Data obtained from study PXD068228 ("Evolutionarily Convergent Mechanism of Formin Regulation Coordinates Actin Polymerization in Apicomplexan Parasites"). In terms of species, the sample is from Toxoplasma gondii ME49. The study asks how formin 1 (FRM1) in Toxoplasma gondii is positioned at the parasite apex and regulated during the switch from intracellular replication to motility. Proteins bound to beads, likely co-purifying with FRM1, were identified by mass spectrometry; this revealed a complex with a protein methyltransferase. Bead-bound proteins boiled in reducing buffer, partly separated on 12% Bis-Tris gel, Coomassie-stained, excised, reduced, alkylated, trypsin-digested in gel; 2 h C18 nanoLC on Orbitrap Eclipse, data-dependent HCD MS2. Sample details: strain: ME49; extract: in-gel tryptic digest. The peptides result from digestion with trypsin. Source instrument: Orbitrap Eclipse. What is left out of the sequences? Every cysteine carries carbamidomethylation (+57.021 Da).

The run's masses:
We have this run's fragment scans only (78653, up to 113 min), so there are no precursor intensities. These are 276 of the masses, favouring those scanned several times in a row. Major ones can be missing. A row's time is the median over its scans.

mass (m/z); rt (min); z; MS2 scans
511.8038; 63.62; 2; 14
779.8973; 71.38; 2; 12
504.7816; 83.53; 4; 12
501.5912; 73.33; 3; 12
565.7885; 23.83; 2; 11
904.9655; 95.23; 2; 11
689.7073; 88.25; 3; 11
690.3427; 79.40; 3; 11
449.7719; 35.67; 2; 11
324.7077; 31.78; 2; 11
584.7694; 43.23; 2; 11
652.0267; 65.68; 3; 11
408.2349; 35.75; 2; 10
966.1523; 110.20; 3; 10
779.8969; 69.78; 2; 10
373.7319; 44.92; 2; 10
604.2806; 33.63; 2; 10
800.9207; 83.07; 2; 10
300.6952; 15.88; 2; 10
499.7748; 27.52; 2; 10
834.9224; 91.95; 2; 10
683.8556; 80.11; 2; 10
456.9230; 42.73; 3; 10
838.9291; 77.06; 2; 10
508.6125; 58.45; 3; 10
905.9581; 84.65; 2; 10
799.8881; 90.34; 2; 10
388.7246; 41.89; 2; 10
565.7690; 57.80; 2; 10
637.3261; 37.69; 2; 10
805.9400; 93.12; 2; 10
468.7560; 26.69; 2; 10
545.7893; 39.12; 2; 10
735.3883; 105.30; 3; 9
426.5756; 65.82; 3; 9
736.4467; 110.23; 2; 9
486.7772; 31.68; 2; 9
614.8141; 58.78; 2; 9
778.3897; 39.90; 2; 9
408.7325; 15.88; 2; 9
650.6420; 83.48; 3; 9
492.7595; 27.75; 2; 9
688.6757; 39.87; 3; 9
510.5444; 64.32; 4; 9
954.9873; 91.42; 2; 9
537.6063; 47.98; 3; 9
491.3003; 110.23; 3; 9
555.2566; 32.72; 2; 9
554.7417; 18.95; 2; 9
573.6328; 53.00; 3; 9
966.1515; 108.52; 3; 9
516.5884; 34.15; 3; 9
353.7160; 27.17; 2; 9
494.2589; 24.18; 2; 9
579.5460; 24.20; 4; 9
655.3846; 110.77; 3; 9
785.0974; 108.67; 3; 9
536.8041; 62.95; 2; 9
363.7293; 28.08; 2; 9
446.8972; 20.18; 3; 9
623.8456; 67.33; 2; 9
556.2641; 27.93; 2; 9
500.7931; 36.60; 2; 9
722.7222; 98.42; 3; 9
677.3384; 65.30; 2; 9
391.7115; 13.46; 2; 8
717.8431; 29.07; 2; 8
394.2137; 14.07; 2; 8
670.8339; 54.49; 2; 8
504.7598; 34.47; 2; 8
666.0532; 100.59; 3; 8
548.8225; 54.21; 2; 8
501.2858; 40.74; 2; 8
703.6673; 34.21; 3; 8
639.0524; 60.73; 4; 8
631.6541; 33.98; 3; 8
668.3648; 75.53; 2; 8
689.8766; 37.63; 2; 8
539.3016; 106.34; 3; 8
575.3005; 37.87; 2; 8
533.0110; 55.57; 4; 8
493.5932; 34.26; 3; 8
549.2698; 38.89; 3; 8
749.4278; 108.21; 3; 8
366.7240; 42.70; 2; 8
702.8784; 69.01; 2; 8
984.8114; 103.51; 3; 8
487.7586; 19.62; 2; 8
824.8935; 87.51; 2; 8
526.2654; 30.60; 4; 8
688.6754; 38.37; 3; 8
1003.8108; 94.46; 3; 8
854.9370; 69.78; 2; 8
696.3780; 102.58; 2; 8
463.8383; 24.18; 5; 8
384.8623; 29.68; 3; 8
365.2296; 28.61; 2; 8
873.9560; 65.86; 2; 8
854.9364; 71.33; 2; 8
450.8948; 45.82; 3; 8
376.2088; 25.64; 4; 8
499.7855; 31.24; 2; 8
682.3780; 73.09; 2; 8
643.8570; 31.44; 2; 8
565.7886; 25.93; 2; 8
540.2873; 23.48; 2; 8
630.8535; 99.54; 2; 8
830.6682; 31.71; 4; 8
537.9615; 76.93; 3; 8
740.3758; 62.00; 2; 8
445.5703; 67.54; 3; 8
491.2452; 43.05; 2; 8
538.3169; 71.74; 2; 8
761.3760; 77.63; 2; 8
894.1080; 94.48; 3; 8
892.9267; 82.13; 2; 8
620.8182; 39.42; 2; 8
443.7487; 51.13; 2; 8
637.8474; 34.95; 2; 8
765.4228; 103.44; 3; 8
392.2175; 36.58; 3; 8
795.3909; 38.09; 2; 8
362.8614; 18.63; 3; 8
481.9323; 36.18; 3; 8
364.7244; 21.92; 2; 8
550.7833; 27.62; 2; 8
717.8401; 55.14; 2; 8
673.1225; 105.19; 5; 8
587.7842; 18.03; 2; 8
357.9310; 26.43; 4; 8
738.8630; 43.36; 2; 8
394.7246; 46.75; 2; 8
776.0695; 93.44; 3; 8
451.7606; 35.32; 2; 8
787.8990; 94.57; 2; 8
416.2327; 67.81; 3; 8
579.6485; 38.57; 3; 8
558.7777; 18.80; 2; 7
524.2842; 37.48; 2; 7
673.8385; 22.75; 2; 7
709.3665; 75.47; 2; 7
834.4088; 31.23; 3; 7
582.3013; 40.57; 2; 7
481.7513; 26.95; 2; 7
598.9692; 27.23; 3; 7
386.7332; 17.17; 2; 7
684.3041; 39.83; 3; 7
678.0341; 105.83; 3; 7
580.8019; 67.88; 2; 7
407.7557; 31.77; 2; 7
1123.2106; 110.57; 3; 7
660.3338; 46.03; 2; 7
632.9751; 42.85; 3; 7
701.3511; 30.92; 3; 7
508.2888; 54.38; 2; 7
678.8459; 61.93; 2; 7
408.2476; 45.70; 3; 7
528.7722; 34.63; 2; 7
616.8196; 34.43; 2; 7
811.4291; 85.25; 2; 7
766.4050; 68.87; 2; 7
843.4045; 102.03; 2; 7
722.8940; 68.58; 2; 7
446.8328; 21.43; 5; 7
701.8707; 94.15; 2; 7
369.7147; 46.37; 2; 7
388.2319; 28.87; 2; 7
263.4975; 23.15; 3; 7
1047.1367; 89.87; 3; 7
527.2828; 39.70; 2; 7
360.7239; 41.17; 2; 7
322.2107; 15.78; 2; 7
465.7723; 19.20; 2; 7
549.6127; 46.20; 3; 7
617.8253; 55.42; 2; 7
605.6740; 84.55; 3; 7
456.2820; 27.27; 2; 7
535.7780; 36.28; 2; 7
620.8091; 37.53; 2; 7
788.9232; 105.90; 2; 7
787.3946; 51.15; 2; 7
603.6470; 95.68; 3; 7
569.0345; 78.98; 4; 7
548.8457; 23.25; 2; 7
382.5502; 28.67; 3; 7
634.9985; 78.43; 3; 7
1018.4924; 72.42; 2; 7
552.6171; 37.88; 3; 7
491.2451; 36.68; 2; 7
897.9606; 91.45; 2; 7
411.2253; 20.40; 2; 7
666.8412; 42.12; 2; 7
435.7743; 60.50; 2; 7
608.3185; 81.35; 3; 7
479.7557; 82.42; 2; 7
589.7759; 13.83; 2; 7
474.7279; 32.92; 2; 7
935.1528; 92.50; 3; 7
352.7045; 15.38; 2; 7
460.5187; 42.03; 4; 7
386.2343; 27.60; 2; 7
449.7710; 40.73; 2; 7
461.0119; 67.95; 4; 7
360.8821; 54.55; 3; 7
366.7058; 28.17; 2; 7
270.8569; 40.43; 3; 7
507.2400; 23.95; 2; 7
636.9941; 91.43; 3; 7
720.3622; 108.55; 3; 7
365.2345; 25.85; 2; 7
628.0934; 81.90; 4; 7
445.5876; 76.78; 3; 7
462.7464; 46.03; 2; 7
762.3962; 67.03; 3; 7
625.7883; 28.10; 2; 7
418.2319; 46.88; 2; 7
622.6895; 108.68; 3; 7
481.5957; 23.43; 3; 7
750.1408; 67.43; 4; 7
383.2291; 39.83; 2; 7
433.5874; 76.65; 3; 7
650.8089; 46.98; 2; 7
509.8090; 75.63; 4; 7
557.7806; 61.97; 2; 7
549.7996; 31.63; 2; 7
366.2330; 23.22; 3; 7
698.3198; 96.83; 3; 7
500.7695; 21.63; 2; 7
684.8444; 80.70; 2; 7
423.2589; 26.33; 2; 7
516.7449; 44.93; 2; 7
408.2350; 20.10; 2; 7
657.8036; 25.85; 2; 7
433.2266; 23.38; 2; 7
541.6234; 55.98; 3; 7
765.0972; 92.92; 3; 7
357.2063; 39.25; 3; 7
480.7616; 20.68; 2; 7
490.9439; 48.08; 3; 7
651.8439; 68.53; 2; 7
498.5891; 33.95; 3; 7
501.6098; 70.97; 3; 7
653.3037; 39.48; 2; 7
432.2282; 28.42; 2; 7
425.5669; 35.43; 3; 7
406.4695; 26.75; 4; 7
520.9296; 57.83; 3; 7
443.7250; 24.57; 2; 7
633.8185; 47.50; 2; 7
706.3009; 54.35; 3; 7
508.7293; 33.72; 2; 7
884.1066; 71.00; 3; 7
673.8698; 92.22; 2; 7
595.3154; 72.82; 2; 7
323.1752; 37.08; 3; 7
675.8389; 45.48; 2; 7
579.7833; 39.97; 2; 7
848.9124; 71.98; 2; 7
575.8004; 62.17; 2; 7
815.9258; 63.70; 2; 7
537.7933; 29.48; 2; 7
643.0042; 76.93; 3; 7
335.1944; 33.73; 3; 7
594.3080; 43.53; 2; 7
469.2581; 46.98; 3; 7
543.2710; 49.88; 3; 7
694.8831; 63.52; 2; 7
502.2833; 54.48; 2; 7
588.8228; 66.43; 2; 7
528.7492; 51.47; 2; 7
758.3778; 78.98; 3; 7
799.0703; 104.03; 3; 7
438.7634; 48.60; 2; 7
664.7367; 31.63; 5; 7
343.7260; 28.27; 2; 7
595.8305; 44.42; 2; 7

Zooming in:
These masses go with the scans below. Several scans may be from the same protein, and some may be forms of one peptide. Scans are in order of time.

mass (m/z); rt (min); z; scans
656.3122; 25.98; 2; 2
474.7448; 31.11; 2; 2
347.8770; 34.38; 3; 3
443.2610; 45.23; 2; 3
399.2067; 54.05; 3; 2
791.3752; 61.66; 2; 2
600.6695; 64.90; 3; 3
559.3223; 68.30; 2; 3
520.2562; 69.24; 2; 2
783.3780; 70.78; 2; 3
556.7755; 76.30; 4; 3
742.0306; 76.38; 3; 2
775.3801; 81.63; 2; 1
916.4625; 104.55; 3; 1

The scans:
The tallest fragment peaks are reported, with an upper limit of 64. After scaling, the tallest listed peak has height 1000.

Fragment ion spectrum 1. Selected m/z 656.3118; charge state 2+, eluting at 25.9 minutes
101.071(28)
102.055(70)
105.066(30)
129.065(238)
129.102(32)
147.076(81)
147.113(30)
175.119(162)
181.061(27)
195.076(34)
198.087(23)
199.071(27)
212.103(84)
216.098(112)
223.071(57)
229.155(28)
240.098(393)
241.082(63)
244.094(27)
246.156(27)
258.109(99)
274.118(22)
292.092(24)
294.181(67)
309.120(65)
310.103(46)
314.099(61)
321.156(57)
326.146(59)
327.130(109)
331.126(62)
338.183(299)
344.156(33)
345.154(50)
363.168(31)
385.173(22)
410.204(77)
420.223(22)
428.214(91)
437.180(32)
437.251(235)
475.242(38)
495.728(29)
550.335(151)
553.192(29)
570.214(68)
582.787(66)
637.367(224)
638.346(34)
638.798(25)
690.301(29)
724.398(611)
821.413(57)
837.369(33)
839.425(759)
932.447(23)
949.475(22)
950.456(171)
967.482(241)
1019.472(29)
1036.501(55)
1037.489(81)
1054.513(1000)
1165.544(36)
Candidate: EQSQDSSLVYR, near certain, 99%
Peaks accounted for:
m/z 1054.513: y9
m/z 839.425: y7
m/z 724.398: y6
m/z 240.098: b2-H2O
m/z 338.183: y2
m/z 967.482: y8
m/z 437.251: y3
m/z 637.367: y5
m/z 950.456: y8-NH3
m/z 175.119: y1
m/z 550.335: y4
m/z 216.098: int. QS
m/z 327.130: b3-H2O
m/z 258.109: b2
m/z 1037.489: y9-NH3
m/z 102.055: a1
m/z 570.214: b5-H2O
m/z 582.787: y10-H2O++
m/z 241.082: b2-NH3
m/z 331.126: int. SQD
m/z 326.146: int. QSQ-H2O
m/z 821.413: y7-H2O
m/z 321.156: y2-NH3
m/z 1036.501: y9-H2O
m/z 475.242: y8-H2O++
m/z 1165.544: y10-NH3
m/z 344.156: int. QSQ
m/z 101.071: Imm-Q
m/z 244.094: int. QD
m/z 198.087: int. QS-H2O
m/z 949.475: y8-H2O

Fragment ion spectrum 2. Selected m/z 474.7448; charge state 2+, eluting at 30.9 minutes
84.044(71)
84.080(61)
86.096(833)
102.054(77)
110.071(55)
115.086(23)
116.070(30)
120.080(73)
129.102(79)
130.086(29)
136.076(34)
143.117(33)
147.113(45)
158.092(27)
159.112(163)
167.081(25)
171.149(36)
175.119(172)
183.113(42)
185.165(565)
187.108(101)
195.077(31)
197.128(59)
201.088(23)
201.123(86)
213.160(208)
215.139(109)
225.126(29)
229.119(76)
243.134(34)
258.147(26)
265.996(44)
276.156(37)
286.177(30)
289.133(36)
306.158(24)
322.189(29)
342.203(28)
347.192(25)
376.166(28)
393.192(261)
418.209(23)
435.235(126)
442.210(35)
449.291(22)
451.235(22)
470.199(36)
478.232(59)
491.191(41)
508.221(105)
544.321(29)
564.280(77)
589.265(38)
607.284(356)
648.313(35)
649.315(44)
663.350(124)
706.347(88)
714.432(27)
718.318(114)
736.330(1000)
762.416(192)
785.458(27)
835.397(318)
Candidate: IVEVDSMR, near certain, 99%
Peaks accounted for:
m/z 736.330: y6
m/z 86.096: Imm-L/I
m/z 185.165: a2
m/z 607.284: y5
m/z 835.397: y7
m/z 393.192: y3
m/z 213.160: b2
m/z 175.119: y1
m/z 718.318: y6-H2O
m/z 508.221: y4
m/z 201.123: int. VE-CO
m/z 102.054: Imm-E
m/z 229.119: int. VE
m/z 84.044: Imm-E-H2O
m/z 491.191: y4-NH3
m/z 289.133: y2-NH3
m/z 376.166: y3-NH3
m/z 342.203: b3
m/z 158.092: y1-NH3
m/z 306.158: y2

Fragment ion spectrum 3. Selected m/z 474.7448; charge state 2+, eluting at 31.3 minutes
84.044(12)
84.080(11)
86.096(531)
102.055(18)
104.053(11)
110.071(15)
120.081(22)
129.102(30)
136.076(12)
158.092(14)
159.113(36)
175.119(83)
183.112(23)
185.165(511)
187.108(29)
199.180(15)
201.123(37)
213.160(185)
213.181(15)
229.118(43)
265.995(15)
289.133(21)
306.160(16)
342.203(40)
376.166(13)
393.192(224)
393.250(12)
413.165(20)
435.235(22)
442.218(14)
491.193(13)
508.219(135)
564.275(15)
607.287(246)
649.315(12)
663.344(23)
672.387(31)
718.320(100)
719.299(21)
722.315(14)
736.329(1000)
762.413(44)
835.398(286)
Same precursor as scan 2 and at about the same time. Recurring here: scan 2's b3, y1, y2, y3, y4, y5, y6 and y7.
Candidate: IVEVDSMR, near certain, 99%
Peaks accounted for:
m/z 736.329: y6
m/z 86.096: Imm-L/I
m/z 185.165: a2
m/z 835.398: y7
m/z 607.287: y5
m/z 393.192: y3
m/z 213.160: b2
m/z 508.219: y4
m/z 718.320: y6-H2O
m/z 175.119: y1
m/z 229.118: int. VE
m/z 342.203: b3
m/z 201.123: int. VE-CO
m/z 719.299: y6-NH3
m/z 289.133: y2-NH3
m/z 102.055: Imm-E
m/z 306.160: y2
m/z 158.092: y1-NH3
m/z 376.166: y3-NH3
m/z 491.193: y4-NH3
m/z 84.044: Imm-E-H2O
m/z 104.053: Imm-M

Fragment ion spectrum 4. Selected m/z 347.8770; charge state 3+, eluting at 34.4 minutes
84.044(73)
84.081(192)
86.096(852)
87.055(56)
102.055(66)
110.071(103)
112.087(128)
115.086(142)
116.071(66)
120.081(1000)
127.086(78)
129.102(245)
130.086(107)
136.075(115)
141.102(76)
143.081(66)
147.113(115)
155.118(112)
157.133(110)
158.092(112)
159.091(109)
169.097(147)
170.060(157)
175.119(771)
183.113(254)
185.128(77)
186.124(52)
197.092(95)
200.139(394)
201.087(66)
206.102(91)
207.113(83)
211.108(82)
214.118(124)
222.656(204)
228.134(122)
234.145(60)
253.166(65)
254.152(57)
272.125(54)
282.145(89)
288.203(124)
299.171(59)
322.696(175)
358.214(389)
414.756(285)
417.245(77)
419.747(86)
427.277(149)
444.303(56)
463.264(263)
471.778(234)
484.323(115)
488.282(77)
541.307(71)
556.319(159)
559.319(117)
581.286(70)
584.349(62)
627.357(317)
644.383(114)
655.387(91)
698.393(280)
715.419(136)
Candidate: VNLAAELRR, near certain, 99%
Peaks accounted for:
m/z 86.096: Imm-L/I
m/z 175.119: y1
m/z 200.139: int. NL-CO
m/z 358.214: y6++
m/z 627.357: y5-NH3
m/z 414.756: y7++
m/z 698.393: y6-NH3
m/z 463.264: y8-NH3++
m/z 471.778: y8++
m/z 222.656: y3++
m/z 322.696: y5++
m/z 556.319: y4-NH3
m/z 427.277: y3-NH3
m/z 115.086: int. AA-CO
m/z 715.419: y6
m/z 112.087: Imm-R-NH3
m/z 214.118: b2
m/z 228.134: int. NL
m/z 644.383: y5
m/z 158.092: y1-NH3
m/z 157.133: int. LA-CO
m/z 197.092: b2-NH3
m/z 185.128: int. LA
m/z 84.044: Imm-E-H2O
m/z 102.055: Imm-E
m/z 143.081: int. AA
m/z 201.087: int. AE
m/z 299.171: int. NLA
m/z 87.055: Imm-N
m/z 444.303: y3
m/z 272.125: int. AAE
m/z 186.124: a2

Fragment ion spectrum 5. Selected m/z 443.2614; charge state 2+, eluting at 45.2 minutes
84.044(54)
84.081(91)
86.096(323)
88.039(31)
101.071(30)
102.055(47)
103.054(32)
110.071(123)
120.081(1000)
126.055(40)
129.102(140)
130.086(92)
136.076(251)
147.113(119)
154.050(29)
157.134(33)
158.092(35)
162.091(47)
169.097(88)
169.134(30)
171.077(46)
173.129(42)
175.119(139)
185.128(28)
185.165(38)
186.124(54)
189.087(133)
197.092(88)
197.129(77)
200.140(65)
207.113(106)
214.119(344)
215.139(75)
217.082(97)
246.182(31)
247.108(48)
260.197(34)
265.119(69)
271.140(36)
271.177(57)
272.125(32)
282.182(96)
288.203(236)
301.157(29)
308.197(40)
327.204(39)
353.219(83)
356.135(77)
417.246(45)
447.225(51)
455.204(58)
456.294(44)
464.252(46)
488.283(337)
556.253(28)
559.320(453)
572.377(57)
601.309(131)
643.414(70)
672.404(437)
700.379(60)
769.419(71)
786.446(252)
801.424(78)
Against scan 4, this peptide measures about 156.10 Da lighter. Recurring here: that scan's b2 and y1. Shifted by that mass: scan 4's y3 to 288.203 (y2 here), y5 to 488.283 (y4 here), y6 to 559.320 (y5 here).
Candidate: VNLAAELR, near certain, 99%
Peaks accounted for:
m/z 559.320: y5
m/z 672.404: y6
m/z 214.119: b2
m/z 488.283: y4
m/z 86.096: Imm-L/I
m/z 786.446: y7
m/z 288.203: y2
m/z 175.119: y1
m/z 197.092: b2-NH3
m/z 769.419: y7-NH3
m/z 271.177: y2-NH3
m/z 84.044: Imm-E-H2O
m/z 186.124: a2
m/z 102.055: Imm-E
m/z 417.246: y3
m/z 327.204: b3
m/z 158.092: y1-NH3
m/z 157.134: int. LA-CO
m/z 272.125: int. AAE
m/z 185.128: int. LA

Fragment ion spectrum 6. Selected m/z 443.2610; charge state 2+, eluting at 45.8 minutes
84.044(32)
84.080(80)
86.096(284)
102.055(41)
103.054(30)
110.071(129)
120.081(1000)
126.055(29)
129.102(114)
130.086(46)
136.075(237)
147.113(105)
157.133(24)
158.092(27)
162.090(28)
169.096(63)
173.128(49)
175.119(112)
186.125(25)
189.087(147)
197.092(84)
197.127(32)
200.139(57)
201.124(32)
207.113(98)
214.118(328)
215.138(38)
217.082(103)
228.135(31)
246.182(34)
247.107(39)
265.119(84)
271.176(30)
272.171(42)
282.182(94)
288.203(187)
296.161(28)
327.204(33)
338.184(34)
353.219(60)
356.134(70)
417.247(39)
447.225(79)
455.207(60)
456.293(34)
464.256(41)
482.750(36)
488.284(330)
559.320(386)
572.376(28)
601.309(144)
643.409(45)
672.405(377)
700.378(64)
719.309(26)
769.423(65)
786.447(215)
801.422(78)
Same precursor as scan 5. The peaks in common include that scan's b3, y1, y2, y3, y4, y5, y6 and y7.
Candidate: VNLAAELR, near certain, 99%
Peaks accounted for:
m/z 559.320: y5
m/z 672.405: y6
m/z 488.284: y4
m/z 214.118: b2
m/z 86.096: Imm-L/I
m/z 786.447: y7
m/z 288.203: y2
m/z 175.119: y1
m/z 197.092: b2-NH3
m/z 769.423: y7-NH3
m/z 200.139: int. NL-CO
m/z 102.055: Imm-E
m/z 417.247: y3
m/z 327.204: b3
m/z 84.044: Imm-E-H2O
m/z 228.135: int. NL
m/z 271.176: y2-NH3
m/z 158.092: y1-NH3
m/z 186.125: a2

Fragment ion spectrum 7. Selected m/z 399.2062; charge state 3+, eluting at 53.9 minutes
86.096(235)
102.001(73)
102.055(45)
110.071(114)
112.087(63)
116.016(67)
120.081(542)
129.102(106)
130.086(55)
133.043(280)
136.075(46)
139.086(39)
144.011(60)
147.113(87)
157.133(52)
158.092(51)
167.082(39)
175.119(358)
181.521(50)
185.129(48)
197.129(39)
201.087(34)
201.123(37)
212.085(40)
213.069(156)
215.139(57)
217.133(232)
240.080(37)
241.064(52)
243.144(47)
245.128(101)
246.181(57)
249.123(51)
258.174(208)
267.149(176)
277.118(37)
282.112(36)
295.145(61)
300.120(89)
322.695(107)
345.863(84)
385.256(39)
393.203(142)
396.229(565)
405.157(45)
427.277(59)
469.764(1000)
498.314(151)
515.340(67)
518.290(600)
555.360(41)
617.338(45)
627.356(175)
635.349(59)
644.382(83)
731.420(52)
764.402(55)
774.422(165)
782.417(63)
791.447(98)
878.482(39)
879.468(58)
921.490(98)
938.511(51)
Candidate: CPFFEALRR, near certain, 99%
Peaks accounted for:
m/z 469.764: y7++
m/z 518.290: y8++
m/z 396.229: y6++
m/z 120.081: Imm-F
m/z 175.119: y1
m/z 133.043: a1
m/z 86.096: Imm-L/I
m/z 217.133: int. PF-CO
m/z 258.174: y4++
m/z 267.149: int. FF-CO
m/z 627.356: y5-NH3
m/z 774.422: y6-NH3
m/z 498.314: y4-NH3
m/z 393.203: p-H2O+++
m/z 322.695: y5++
m/z 245.128: int. PF
m/z 921.490: y7-NH3
m/z 791.447: y6
m/z 345.863: y8+++
m/z 644.382: y5
m/z 515.340: y4
m/z 112.087: Imm-R-NH3
m/z 295.145: int. FF
m/z 427.277: y3-NH3
m/z 157.133: int. AL-CO
m/z 938.511: y7
m/z 249.123: int. FE-CO
m/z 158.092: y1-NH3
m/z 185.129: int. AL
m/z 405.157: b3
m/z 102.055: Imm-E
m/z 240.080: b2-H2O
m/z 277.118: int. FE
m/z 201.087: int. EA

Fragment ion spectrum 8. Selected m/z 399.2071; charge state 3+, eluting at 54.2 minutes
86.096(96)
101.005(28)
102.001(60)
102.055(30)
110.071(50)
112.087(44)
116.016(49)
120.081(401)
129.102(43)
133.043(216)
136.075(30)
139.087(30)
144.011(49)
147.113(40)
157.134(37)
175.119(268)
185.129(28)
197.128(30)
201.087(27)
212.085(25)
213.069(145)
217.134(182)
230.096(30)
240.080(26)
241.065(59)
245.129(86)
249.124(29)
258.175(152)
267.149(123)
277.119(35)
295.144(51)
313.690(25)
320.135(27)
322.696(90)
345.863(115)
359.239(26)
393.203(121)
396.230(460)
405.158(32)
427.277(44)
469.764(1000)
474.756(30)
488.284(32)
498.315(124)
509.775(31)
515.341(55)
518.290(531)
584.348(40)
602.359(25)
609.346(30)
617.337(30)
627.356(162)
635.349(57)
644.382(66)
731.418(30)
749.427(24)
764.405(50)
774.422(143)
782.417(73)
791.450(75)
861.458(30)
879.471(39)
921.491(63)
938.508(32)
The same precursor as scan 7 and at about the same time. Recurring here: scan 7's y4++, y5, y5++, y6, y6++, y7++, y8++ and y8+++.
Candidate: CPFFEALRR, near certain, 99%
Peaks accounted for:
m/z 469.764: y7++
m/z 518.290: y8++
m/z 396.230: y6++
m/z 120.081: Imm-F
m/z 175.119: y1
m/z 133.043: a1
m/z 217.134: int. PF-CO
m/z 627.356: y5-NH3
m/z 258.175: y4++
m/z 774.422: y6-NH3
m/z 498.315: y4-NH3
m/z 267.149: int. FF-CO
m/z 393.203: p-H2O+++
m/z 345.863: y8+++
m/z 86.096: Imm-L/I
m/z 322.696: y5++
m/z 245.129: int. PF
m/z 791.450: y6
m/z 644.382: y5
m/z 921.491: y7-NH3
m/z 515.341: y4
m/z 295.144: int. FF
m/z 112.087: Imm-R-NH3
m/z 427.277: y3-NH3
m/z 157.134: int. AL-CO
m/z 277.119: int. FE
m/z 405.158: b3
m/z 509.775: y8-NH3++
m/z 102.055: Imm-E
m/z 230.096: a2
m/z 249.124: int. FE-CO
m/z 185.129: int. AL
m/z 201.087: int. EA
m/z 240.080: b2-H2O
m/z 313.690: y5-H2O++

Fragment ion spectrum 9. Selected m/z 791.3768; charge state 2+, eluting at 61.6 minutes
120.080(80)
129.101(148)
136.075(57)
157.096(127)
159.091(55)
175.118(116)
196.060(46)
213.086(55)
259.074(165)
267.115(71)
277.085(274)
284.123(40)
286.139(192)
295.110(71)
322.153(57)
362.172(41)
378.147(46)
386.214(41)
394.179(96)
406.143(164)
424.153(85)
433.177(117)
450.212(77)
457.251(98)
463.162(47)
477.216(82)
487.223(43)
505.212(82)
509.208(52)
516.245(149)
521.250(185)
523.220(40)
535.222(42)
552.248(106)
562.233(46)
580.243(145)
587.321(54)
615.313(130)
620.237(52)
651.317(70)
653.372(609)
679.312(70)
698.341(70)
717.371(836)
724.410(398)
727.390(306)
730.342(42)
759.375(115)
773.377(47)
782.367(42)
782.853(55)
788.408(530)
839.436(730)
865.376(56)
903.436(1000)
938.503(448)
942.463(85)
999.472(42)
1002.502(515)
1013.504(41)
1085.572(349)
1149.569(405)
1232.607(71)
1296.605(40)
Candidate: GVEM[Oxidation]FVDAPVAQM[Oxidation]R, near certain, 99%
Peaks accounted for:
m/z 903.436: y8
m/z 717.371: y6
m/z 839.436: y8-CH4SO
m/z 653.372: y6-CH4SO
m/z 788.408: y7
m/z 1002.502: y9
m/z 938.503: y9-CH4SO
m/z 1149.569: y10
m/z 724.410: y7-CH4SO
m/z 1085.572: y10-CH4SO
m/z 277.085: int. EM[Oxidation]
m/z 286.139: b3
m/z 521.250: y4
m/z 259.074: int. EM[Oxidation]-H2O
m/z 406.143: int. EM[Oxidation]F-H2O
m/z 516.245: b5-CH4SO
m/z 129.101: a2
m/z 580.243: b5
m/z 615.313: b6-CH4SO
m/z 157.096: b2
m/z 433.177: b4
m/z 175.118: y1
m/z 759.375: p-CH4SO++
m/z 552.248: a5
m/z 457.251: y4-CH4SO
m/z 394.179: int. M[Oxidation]FV
m/z 424.153: int. EM[Oxidation]F
m/z 120.080: Imm-F
m/z 450.212: y3
m/z 1232.607: y11-CH4SO
m/z 295.110: int. M[Oxidation]F
m/z 267.115: int. M[Oxidation]F-CO
m/z 651.317: a6
m/z 679.312: b6
m/z 322.153: y2
m/z 865.376: b8
m/z 782.853: p-NH3++
m/z 509.208: int. M[Oxidation]FVD
m/z 562.233: b5-H2O
m/z 730.342: b7-CH4SO
m/z 782.367: p-H2O++
m/z 362.172: int. FVD
m/z 386.214: y3-CH4SO
m/z 284.123: int. DAP
m/z 523.220: int. VEM[Oxidation]F
m/z 1296.605: y11

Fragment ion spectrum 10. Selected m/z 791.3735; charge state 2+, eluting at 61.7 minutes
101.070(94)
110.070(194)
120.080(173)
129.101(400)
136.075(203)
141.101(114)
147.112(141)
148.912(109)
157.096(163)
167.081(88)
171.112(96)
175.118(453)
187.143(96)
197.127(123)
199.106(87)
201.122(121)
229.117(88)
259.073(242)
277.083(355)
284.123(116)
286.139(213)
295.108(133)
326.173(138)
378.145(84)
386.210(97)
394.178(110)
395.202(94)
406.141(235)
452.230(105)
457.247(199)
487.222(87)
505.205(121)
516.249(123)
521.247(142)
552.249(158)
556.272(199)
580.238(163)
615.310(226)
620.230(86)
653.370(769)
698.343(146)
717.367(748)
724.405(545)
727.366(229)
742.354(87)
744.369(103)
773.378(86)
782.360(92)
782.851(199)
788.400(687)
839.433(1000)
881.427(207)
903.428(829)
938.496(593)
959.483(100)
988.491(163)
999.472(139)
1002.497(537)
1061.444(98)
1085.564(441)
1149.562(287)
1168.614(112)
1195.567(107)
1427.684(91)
Same precursor as scan 9 and at about the same time. The peaks in common include that scan's b5, y1, y4, y6, y7, y8, y9 and y10.
Candidate: GVEM[Oxidation]FVDAPVAQM[Oxidation]R, near certain, 99%
Peaks accounted for:
m/z 839.433: y8-CH4SO
m/z 903.428: y8
m/z 653.370: y6-CH4SO
m/z 717.367: y6
m/z 788.400: y7
m/z 938.496: y9-CH4SO
m/z 724.405: y7-CH4SO
m/z 1002.497: y9
m/z 175.118: y1
m/z 1085.564: y10-CH4SO
m/z 129.101: a2
m/z 1149.562: y10
m/z 615.310: b6-CH4SO
m/z 286.139: b3
m/z 457.247: y4-CH4SO
m/z 782.851: p-NH3++
m/z 120.080: Imm-F
m/z 580.238: b5
m/z 157.096: b2
m/z 552.249: a5
m/z 521.247: y4
m/z 284.123: int. DAP
m/z 394.178: int. M[Oxidation]FV
m/z 386.210: y3-CH4SO
m/z 101.070: Imm-Q
m/z 782.360: p-H2O++

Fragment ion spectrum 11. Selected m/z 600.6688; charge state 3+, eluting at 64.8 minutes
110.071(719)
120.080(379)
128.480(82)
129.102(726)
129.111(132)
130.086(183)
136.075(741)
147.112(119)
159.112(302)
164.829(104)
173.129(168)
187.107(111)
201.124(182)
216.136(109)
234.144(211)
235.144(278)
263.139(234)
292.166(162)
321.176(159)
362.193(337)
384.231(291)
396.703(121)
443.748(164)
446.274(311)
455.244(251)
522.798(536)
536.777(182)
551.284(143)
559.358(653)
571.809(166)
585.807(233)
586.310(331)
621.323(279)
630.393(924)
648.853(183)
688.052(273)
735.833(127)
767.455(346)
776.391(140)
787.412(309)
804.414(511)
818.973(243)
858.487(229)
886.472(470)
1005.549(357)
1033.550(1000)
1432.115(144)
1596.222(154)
Candidate: YAERPIGVFHALAISR, very likely, 90%
Peaks accounted for:
m/z 1033.550: b9
m/z 630.393: y6
m/z 136.075: Imm-Y
m/z 110.071: Imm-H
m/z 559.358: y5
m/z 886.472: b8
m/z 120.080: Imm-F
m/z 1005.549: a9
m/z 767.455: y7
m/z 586.310: b10++ isotope
m/z 446.274: y4
m/z 787.412: b7
m/z 384.231: y7++
m/z 621.323: b11++
m/z 455.244: int. VFHA
m/z 818.973: y15++
m/z 585.807: b10++
m/z 858.487: a8
m/z 201.124: int. IS
m/z 173.129: int. IS-CO
m/z 443.748: b8++

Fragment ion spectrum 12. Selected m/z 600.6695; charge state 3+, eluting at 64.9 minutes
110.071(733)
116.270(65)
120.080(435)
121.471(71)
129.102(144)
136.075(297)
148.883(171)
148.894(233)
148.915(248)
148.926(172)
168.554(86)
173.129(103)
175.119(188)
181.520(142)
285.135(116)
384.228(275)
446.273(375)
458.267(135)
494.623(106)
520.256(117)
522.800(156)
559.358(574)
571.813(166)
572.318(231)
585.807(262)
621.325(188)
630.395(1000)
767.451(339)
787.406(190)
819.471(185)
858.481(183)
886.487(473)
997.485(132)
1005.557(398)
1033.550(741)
The same precursor as scan 11 and at about the same time. Recurring here: that scan's b9, b10++, b11++, y4, y5, y6, y7 and y7++.
Candidate: YAERPIGVFHALAISR, near certain, 99%
Peaks accounted for:
m/z 630.395: y6
m/z 1033.550: b9
m/z 110.071: Imm-H
m/z 559.358: y5
m/z 886.487: b8
m/z 120.080: Imm-F
m/z 1005.557: a9
m/z 446.273: y4
m/z 767.451: y7
m/z 136.075: Imm-Y
m/z 384.228: y7++
m/z 585.807: b10++
m/z 787.406: b7
m/z 621.325: b11++
m/z 175.119: y1
m/z 858.481: a8
m/z 520.256: b4
m/z 285.135: int. FH

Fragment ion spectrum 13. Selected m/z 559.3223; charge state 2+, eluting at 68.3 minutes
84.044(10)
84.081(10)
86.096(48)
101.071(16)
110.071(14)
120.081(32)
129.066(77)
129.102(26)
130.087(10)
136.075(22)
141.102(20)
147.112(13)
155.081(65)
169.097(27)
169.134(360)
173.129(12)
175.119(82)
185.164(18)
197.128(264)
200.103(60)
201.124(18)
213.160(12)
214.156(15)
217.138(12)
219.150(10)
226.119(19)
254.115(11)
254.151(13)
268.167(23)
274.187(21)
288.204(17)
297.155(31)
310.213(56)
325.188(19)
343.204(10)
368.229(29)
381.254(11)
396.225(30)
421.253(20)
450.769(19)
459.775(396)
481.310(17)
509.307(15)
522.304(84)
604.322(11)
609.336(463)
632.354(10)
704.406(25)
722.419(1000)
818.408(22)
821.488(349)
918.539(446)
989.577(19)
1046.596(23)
Candidate: AGAPVLSTFVR, near certain, 99%
Peaks accounted for:
m/z 722.419: y6
m/z 609.336: y5
m/z 918.539: y8
m/z 459.775: y8++
m/z 169.134: int. PV-CO
m/z 821.488: y7
m/z 197.128: int. PV
m/z 522.304: y4
m/z 175.119: y1
m/z 129.066: b2
m/z 200.103: b3
m/z 310.213: int. PVL
m/z 86.096: Imm-L/I
m/z 120.081: Imm-F
m/z 297.155: b4
m/z 396.225: b5
m/z 368.229: a5
m/z 169.097: int. AP
m/z 704.406: y6-H2O
m/z 1046.596: y10
m/z 268.167: int. APV
m/z 274.187: y2
m/z 421.253: y3
m/z 141.102: int. AP-CO
m/z 325.188: int. GAPV
m/z 226.119: int. GAP
m/z 450.769: y8-H2O++
m/z 989.577: y9
m/z 185.164: int. VL-CO
m/z 201.124: int. LS
m/z 481.310: a6
m/z 101.071: a2
m/z 509.307: b6
m/z 213.160: int. VL
m/z 173.129: int. LS-CO

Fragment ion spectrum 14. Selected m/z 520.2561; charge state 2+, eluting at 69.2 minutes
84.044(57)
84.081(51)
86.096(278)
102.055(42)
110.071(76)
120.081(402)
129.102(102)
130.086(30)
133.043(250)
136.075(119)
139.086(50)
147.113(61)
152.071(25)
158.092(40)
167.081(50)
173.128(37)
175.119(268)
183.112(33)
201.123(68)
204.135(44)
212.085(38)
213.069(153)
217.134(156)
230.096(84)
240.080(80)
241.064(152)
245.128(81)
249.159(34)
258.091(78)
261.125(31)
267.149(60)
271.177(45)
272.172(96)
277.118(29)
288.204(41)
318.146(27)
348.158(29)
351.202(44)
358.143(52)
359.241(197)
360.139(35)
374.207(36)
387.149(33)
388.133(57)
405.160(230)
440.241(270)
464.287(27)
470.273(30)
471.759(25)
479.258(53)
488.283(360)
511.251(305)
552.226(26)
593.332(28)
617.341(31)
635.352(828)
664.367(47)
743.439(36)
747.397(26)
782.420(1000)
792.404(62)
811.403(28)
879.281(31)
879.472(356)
Compared with scan 7, the neutral mass is about 156.10 Da lighter. Recurring here: scan 7's b3 and y1. Moved by the same mass, divided by the ion's charge: that scan's y4 to 359.241 (y3 here), y5 to 488.283 (y4 here), y6 to 635.352 (y5 here), y7 to 782.420 (y6 here), y8++ to 440.241 (y7++ here).
Candidate: CPFFEALR, near certain, 99%
Peaks accounted for:
m/z 782.420: y6
m/z 635.352: y5
m/z 120.081: Imm-F
m/z 488.283: y4
m/z 879.472: y7
m/z 511.251: p-H2O++
m/z 86.096: Imm-L/I
m/z 440.241: y7++
m/z 175.119: y1
m/z 133.043: a1
m/z 405.160: b3
m/z 359.241: y3
m/z 217.134: int. PF-CO
m/z 230.096: a2
m/z 245.128: int. PF
m/z 240.080: b2-H2O
m/z 258.091: b2
m/z 84.044: Imm-E-H2O
m/z 271.177: y2-NH3
m/z 102.055: Imm-E
m/z 288.204: y2
m/z 158.092: y1-NH3
m/z 387.149: b3-H2O
m/z 617.341: y5-H2O
m/z 470.273: y4-H2O
m/z 348.158: int. FEA
m/z 277.118: int. FE
m/z 552.226: b4

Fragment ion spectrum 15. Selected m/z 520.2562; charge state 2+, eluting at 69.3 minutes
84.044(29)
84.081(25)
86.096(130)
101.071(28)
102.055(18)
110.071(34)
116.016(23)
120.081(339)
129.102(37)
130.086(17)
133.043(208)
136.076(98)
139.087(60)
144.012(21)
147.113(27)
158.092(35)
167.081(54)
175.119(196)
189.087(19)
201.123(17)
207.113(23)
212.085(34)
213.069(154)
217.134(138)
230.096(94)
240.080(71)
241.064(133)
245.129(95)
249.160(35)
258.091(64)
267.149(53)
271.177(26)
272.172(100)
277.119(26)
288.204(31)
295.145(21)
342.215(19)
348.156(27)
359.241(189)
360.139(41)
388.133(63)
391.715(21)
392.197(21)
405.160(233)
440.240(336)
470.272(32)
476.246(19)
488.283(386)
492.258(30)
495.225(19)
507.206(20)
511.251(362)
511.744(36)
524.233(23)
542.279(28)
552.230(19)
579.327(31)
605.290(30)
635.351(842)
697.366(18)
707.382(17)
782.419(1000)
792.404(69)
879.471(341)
The same precursor as scan 14 and at about the same time. The peaks in common include scan 14's y1, y2, y3, y4, y5, y6, y7 and y7++.
Candidate: CPFFEALR, near certain, 99%
Peaks accounted for:
m/z 782.419: y6
m/z 635.351: y5
m/z 488.283: y4
m/z 511.251: p-H2O++
m/z 879.471: y7
m/z 120.081: Imm-F
m/z 440.240: y7++
m/z 405.160: b3
m/z 133.043: a1
m/z 175.119: y1
m/z 359.241: y3
m/z 217.134: int. PF-CO
m/z 86.096: Imm-L/I
m/z 245.129: int. PF
m/z 230.096: a2
m/z 240.080: b2-H2O
m/z 258.091: b2
m/z 267.149: int. FF-CO
m/z 511.744: p-NH3++
m/z 158.092: y1-NH3
m/z 470.272: y4-H2O
m/z 288.204: y2
m/z 84.044: Imm-E-H2O
m/z 348.156: int. FEA
m/z 277.119: int. FE
m/z 271.177: y2-NH3
m/z 524.233: a4
m/z 392.197: int. PFF
m/z 295.145: int. FF
m/z 391.715: y6++
m/z 552.230: b4
m/z 495.225: int. FFEA
m/z 342.215: y3-NH3
m/z 102.055: Imm-E

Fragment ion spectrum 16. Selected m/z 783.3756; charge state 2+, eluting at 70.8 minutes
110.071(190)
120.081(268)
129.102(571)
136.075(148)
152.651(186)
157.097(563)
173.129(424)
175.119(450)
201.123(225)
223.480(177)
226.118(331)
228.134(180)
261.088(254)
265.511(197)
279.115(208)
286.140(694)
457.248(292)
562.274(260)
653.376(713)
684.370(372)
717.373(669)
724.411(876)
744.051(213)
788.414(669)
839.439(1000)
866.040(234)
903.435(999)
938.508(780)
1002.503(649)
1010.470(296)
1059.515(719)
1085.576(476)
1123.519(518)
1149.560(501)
Against scan 10, the neutral mass is about 16.00 Da lighter. The peaks in common include that scan's b2, b3, y1, y6, y7, y8, y9 and y10.
Candidate: GVEMFVDAPVAQM[Oxidation]R, near certain, 99%
Peaks accounted for:
m/z 839.439: y8-CH4SO
m/z 903.435: y8
m/z 724.411: y7-CH4SO
m/z 938.508: y9-CH4SO
m/z 653.376: y6-CH4SO
m/z 286.140: b3
m/z 788.414: y7
m/z 717.373: y6
m/z 1002.503: y9
m/z 129.102: a2
m/z 157.097: b2
m/z 1149.560: y10
m/z 1085.576: y10-CH4SO
m/z 175.119: y1
m/z 457.248: y4-CH4SO
m/z 120.081: Imm-F

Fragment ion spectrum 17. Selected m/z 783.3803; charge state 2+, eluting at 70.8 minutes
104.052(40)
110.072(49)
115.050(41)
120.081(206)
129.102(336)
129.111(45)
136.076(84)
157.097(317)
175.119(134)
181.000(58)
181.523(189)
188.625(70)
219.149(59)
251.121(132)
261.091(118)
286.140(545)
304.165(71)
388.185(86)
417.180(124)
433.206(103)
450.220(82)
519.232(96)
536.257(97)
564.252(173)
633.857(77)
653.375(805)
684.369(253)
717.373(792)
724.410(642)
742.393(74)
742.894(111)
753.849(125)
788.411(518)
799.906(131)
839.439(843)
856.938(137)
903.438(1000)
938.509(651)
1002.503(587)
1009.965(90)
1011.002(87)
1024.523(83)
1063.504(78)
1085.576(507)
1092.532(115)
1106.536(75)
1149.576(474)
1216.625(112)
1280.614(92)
Same precursor as scan 16 and at about the same time. Shared peaks include that scan's b2, b3, y1, y6, y7, y8, y9 and y10.
Candidate: GVEMFVDAPVAQM[Oxidation]R, near certain, 99%
Peaks accounted for:
m/z 903.438: y8
m/z 839.439: y8-CH4SO
m/z 653.375: y6-CH4SO
m/z 717.373: y6
m/z 938.509: y9-CH4SO
m/z 724.410: y7-CH4SO
m/z 1002.503: y9
m/z 286.140: b3
m/z 788.411: y7
m/z 1085.576: y10-CH4SO
m/z 1149.576: y10
m/z 129.102: a2
m/z 157.097: b2
m/z 120.081: Imm-F
m/z 564.252: b5
m/z 175.119: y1
m/z 417.180: b4
m/z 261.091: int. EM
m/z 1216.625: y11-CH4SO
m/z 433.206: int. FVDA
m/z 536.257: a5
m/z 1280.614: y11
m/z 450.220: y3
m/z 104.052: Imm-M

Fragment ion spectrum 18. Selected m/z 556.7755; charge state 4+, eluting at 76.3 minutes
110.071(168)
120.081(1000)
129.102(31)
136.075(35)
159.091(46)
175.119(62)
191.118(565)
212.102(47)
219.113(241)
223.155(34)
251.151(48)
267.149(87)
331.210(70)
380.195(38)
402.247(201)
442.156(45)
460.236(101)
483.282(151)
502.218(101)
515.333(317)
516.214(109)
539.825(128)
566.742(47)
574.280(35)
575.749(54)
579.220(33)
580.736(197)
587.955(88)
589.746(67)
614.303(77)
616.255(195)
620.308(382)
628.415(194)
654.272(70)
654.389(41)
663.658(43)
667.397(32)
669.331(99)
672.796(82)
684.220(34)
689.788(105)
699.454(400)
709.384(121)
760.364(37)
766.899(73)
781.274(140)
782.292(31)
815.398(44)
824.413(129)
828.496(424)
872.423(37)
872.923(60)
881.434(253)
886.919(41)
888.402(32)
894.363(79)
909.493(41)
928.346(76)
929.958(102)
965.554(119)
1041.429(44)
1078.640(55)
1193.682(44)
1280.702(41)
Candidate: AFFPNDDHSDLHEAILAGVR, near certain, 99%
Peaks accounted for:
m/z 120.081: Imm-F
m/z 191.118: a2
m/z 828.496: y8
m/z 699.454: y7
m/z 620.308: y17+++
m/z 515.333: y5
m/z 881.434: y16++
m/z 219.113: b2
m/z 402.247: y4
m/z 628.415: y6
m/z 110.071: Imm-H
m/z 483.282: y9++
m/z 824.413: y15++
m/z 539.825: y10++
m/z 709.384: y13++
m/z 965.554: y9
m/z 516.214: b9++
m/z 929.958: y17++
m/z 669.331: y18+++
m/z 587.955: y16+++
m/z 766.899: y14++
m/z 331.210: y3
m/z 175.119: y1
m/z 872.923: y16-NH3++
m/z 1078.640: y10
m/z 251.151: int. LH
m/z 212.102: int. PN
m/z 442.156: int. PNDD
m/z 815.398: y15-H2O++
m/z 1280.702: y12
m/z 380.195: int. LHE
m/z 872.423: y16-H2O++
m/z 223.155: int. LH-CO
m/z 579.220: int. PNDDH

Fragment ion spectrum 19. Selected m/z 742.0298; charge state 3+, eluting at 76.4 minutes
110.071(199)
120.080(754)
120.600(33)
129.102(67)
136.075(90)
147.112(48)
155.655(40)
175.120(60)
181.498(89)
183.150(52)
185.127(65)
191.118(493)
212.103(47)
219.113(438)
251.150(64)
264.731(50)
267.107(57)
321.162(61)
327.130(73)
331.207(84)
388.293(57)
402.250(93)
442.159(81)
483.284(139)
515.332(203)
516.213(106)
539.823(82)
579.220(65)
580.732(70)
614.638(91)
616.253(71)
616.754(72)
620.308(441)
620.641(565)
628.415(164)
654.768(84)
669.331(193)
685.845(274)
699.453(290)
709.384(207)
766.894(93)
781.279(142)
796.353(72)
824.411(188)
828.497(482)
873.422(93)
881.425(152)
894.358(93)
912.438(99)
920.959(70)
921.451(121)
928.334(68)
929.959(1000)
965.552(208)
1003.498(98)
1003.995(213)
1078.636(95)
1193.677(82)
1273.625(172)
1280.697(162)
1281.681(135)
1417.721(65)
Same neutral mass as scan 18, at another charge and at about the same time. The peaks in common include that scan's y12, y13++, y14++, y15++, y16++, y17++, y17+++ and y18+++.
Candidate: AFFPNDDHSDLHEAILAGVR, near certain, 99%
Peaks accounted for:
m/z 929.959: y17++
m/z 120.080: Imm-F
m/z 620.641: y17+++ isotope
m/z 191.118: a2
m/z 828.497: y8
m/z 620.308: y17+++
m/z 219.113: b2
m/z 699.453: y7
m/z 1003.995: y18++ isotope
m/z 965.552: y9
m/z 709.384: y13++
m/z 515.332: y5
m/z 110.071: Imm-H
m/z 669.331: y18+++
m/z 824.411: y15++
m/z 628.415: y6
m/z 1280.697: y12
m/z 881.425: y16++
m/z 483.284: y9++
m/z 921.451: y17-NH3++
m/z 516.213: b9++
m/z 1003.498: y18++
m/z 1078.636: y10
m/z 766.894: y14++
m/z 402.250: y4
m/z 331.207: y3
m/z 1193.677: y11
m/z 539.823: y10++
m/z 442.159: int. PNDD
m/z 327.130: int. PND
m/z 920.959: y17-H2O++
m/z 185.127: int. AI
m/z 579.220: int. PNDDH
m/z 251.150: int. LH
m/z 175.120: y1
m/z 267.107: int. HE
m/z 212.103: int. PN

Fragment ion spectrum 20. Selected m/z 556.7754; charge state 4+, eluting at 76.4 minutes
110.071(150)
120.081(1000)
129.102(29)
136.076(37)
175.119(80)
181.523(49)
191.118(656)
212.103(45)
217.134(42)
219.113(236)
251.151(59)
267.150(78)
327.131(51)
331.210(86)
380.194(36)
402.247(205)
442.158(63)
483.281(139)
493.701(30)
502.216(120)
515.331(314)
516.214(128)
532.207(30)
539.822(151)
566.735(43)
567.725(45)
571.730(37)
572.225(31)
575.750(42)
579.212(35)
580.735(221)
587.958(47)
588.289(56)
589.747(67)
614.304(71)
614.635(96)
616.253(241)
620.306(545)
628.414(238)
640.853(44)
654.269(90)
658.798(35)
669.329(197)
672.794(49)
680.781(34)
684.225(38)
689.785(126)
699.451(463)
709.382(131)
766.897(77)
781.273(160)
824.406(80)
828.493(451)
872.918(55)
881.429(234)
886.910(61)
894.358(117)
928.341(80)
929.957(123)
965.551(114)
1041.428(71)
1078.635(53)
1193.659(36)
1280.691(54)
The same precursor as scan 18 and at about the same time. Shared peaks include that scan's y13++, y14++, y15++, y16++, y16+++, y17++, y17+++ and y18+++.
Candidate: AFFPNDDHSDLHEAILAGVR, near certain, 99%
Peaks accounted for:
m/z 120.081: Imm-F
m/z 191.118: a2
m/z 620.306: y17+++
m/z 699.451: y7
m/z 828.493: y8
m/z 515.331: y5
m/z 628.414: y6
m/z 219.113: b2
m/z 881.429: y16++
m/z 402.247: y4
m/z 669.329: y18+++
m/z 539.822: y10++
m/z 110.071: Imm-H
m/z 483.281: y9++
m/z 709.382: y13++
m/z 516.214: b9++
m/z 929.957: y17++
m/z 965.551: y9
m/z 331.210: y3
m/z 175.119: y1
m/z 824.406: y15++
m/z 766.897: y14++
m/z 442.158: int. PNDD
m/z 251.151: int. LH
m/z 588.289: y16+++ isotope
m/z 872.918: y16-NH3++
m/z 1280.691: y12
m/z 1078.635: y10
m/z 327.131: int. PND
m/z 587.958: y16+++
m/z 212.103: int. PN
m/z 640.853: y12++
m/z 1193.659: y11
m/z 380.194: int. LHE
m/z 579.212: int. PNDDH

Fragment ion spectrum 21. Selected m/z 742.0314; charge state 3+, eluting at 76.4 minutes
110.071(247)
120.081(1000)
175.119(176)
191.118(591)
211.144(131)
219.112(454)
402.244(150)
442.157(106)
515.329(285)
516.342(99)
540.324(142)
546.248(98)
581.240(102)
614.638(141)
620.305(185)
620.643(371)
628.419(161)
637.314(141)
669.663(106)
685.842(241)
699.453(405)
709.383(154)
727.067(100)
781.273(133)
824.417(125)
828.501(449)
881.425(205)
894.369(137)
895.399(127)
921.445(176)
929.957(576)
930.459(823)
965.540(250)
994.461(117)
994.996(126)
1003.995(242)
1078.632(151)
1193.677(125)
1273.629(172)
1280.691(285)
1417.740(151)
Same neutral mass as scan 20, in a different charge state and at about the same time. Recurring here: scan 20's y10, y11, y12, y13++, y15++, y16++, y17++ and y17+++.
Candidate: AFFPNDDHSDLHEAILAGVR, near certain, 99%
Peaks accounted for:
m/z 120.081: Imm-F
m/z 930.459: y17++ isotope
m/z 191.118: a2
m/z 929.957: y17++
m/z 219.112: b2
m/z 828.501: y8
m/z 699.453: y7
m/z 620.643: y17+++ isotope
m/z 1280.691: y12
m/z 515.329: y5
m/z 965.540: y9
m/z 110.071: Imm-H
m/z 881.425: y16++
m/z 620.305: y17+++
m/z 175.119: y1
m/z 921.445: y17-NH3++
m/z 628.419: y6
m/z 709.383: y13++
m/z 1417.740: y13
m/z 1078.632: y10
m/z 402.244: y4
m/z 994.996: y18-NH3++
m/z 1193.677: y11
m/z 824.417: y15++
m/z 442.157: int. PNDD

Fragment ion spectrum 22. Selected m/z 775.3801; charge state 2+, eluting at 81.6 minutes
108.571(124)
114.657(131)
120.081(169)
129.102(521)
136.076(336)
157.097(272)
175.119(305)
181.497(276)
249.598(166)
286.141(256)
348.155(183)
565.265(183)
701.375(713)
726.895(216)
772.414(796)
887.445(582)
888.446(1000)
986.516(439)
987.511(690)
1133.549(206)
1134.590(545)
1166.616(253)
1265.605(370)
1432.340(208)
Compared with scan 16, the neutral mass is about 15.99 Da lighter. Shared peaks include scan 16's b2, b3 and y1. Moved by the same mass: that scan's y6 to 701.375, y7 to 772.414, y8 to 887.445, y9 to 986.516.
Candidate: GVEMFVDAPVAQMR, near certain, 99%
Peaks accounted for:
m/z 772.414: y7
m/z 701.375: y6
m/z 887.445: y8
m/z 129.102: a2
m/z 986.516: y9
m/z 175.119: y1
m/z 157.097: b2
m/z 286.141: b3
m/z 120.081: Imm-F

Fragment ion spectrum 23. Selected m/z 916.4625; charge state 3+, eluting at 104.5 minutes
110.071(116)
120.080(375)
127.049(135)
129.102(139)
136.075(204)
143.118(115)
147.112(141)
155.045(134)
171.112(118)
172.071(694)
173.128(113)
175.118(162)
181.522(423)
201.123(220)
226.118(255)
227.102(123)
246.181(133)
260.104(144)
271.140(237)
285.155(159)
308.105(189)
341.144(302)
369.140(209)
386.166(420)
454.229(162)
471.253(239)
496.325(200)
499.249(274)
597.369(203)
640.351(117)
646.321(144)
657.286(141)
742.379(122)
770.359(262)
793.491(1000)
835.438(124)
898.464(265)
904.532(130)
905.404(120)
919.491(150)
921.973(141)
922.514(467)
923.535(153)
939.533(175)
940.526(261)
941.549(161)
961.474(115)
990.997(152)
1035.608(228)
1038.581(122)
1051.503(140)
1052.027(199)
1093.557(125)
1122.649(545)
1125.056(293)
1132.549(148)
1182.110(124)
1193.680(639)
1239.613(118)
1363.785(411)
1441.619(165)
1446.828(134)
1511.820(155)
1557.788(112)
Candidate: GNVDIFCVCTAM[Oxidation]GLASLEPVTHLVK, very likely, 90%
Peaks accounted for:
m/z 793.491: y7
m/z 172.071: b2
m/z 1193.680: y11
m/z 1122.649: y10
m/z 386.166: b4
m/z 1363.785: y13
m/z 120.080: Imm-F
m/z 1125.056: y20++
m/z 499.249: b5
m/z 471.253: a5
m/z 271.140: b3
m/z 1035.608: y9
m/z 201.123: int. SL
m/z 369.140: b4-NH3
m/z 597.369: y5
m/z 496.325: y4
m/z 308.105: int. FC
m/z 646.321: b6
m/z 260.104: int. CV
m/z 147.112: y1
m/z 921.973: y17++
m/z 129.102: y1-H2O
m/z 155.045: b2-NH3
m/z 1446.828: y14-CH4SO
m/z 246.181: y2
m/z 904.532: y8-H2O
m/z 227.102: int. EP
m/z 171.112: int. GL
m/z 110.071: Imm-H
m/z 143.118: int. GL-CO
m/z 173.128: int. SL-CO

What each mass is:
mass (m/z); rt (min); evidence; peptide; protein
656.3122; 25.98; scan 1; EQSQDSSLVYR; Arginine decarboxylase (A0A125YK43)
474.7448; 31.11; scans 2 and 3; IVEVDSMR; Arginine decarboxylase (A0A125YK43)
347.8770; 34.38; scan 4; VNLAAELRR; Arginine decarboxylase (A0A125YK43)
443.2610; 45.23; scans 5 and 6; VNLAAELR; Arginine decarboxylase (A0A125YK43)
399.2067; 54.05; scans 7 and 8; CPFFEALRR; Arginine decarboxylase (A0A125YK43)
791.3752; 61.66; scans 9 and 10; GVEM[Oxidation]FVDAPVAQM[Oxidation]R; Arginine decarboxylase (A0A125YK43)
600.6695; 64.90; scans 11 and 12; YAERPIGVFHALAISR; Arginine decarboxylase (A0A125YK43)
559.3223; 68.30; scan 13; AGAPVLSTFVR; Arginine decarboxylase (A0A125YK43)
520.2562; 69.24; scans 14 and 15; CPFFEALR; Arginine decarboxylase (A0A125YK43)
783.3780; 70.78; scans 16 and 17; GVEMFVDAPVAQM[Oxidation]R; Arginine decarboxylase (A0A125YK43)
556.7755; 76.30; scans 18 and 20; AFFPNDDHSDLHEAILAGVR; Arginine decarboxylase (A0A125YK43)
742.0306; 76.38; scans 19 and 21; AFFPNDDHSDLHEAILAGVR; Arginine decarboxylase (A0A125YK43)
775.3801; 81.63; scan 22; GVEMFVDAPVAQMR; Arginine decarboxylase (A0A125YK43)
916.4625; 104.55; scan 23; GNVDIFCVCTAM[Oxidation]GLASLEPVTHLVK; Arginine decarboxylase (A0A125YK43)

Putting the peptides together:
- Scans 1, 2, 3, 4, 5, 6, 7, 8, 9, 10, 11, 12, 13, 14, 15, 16, 17, 18, 19, 20, 21, 22 and 23: 11 peptides of Arginine decarboxylase (TGME49_280700, A0A125YK43). These scans cover residues 305-313, 318-336, 378-402, 409-433, 435-454 and 459-483 of its 1225 residues.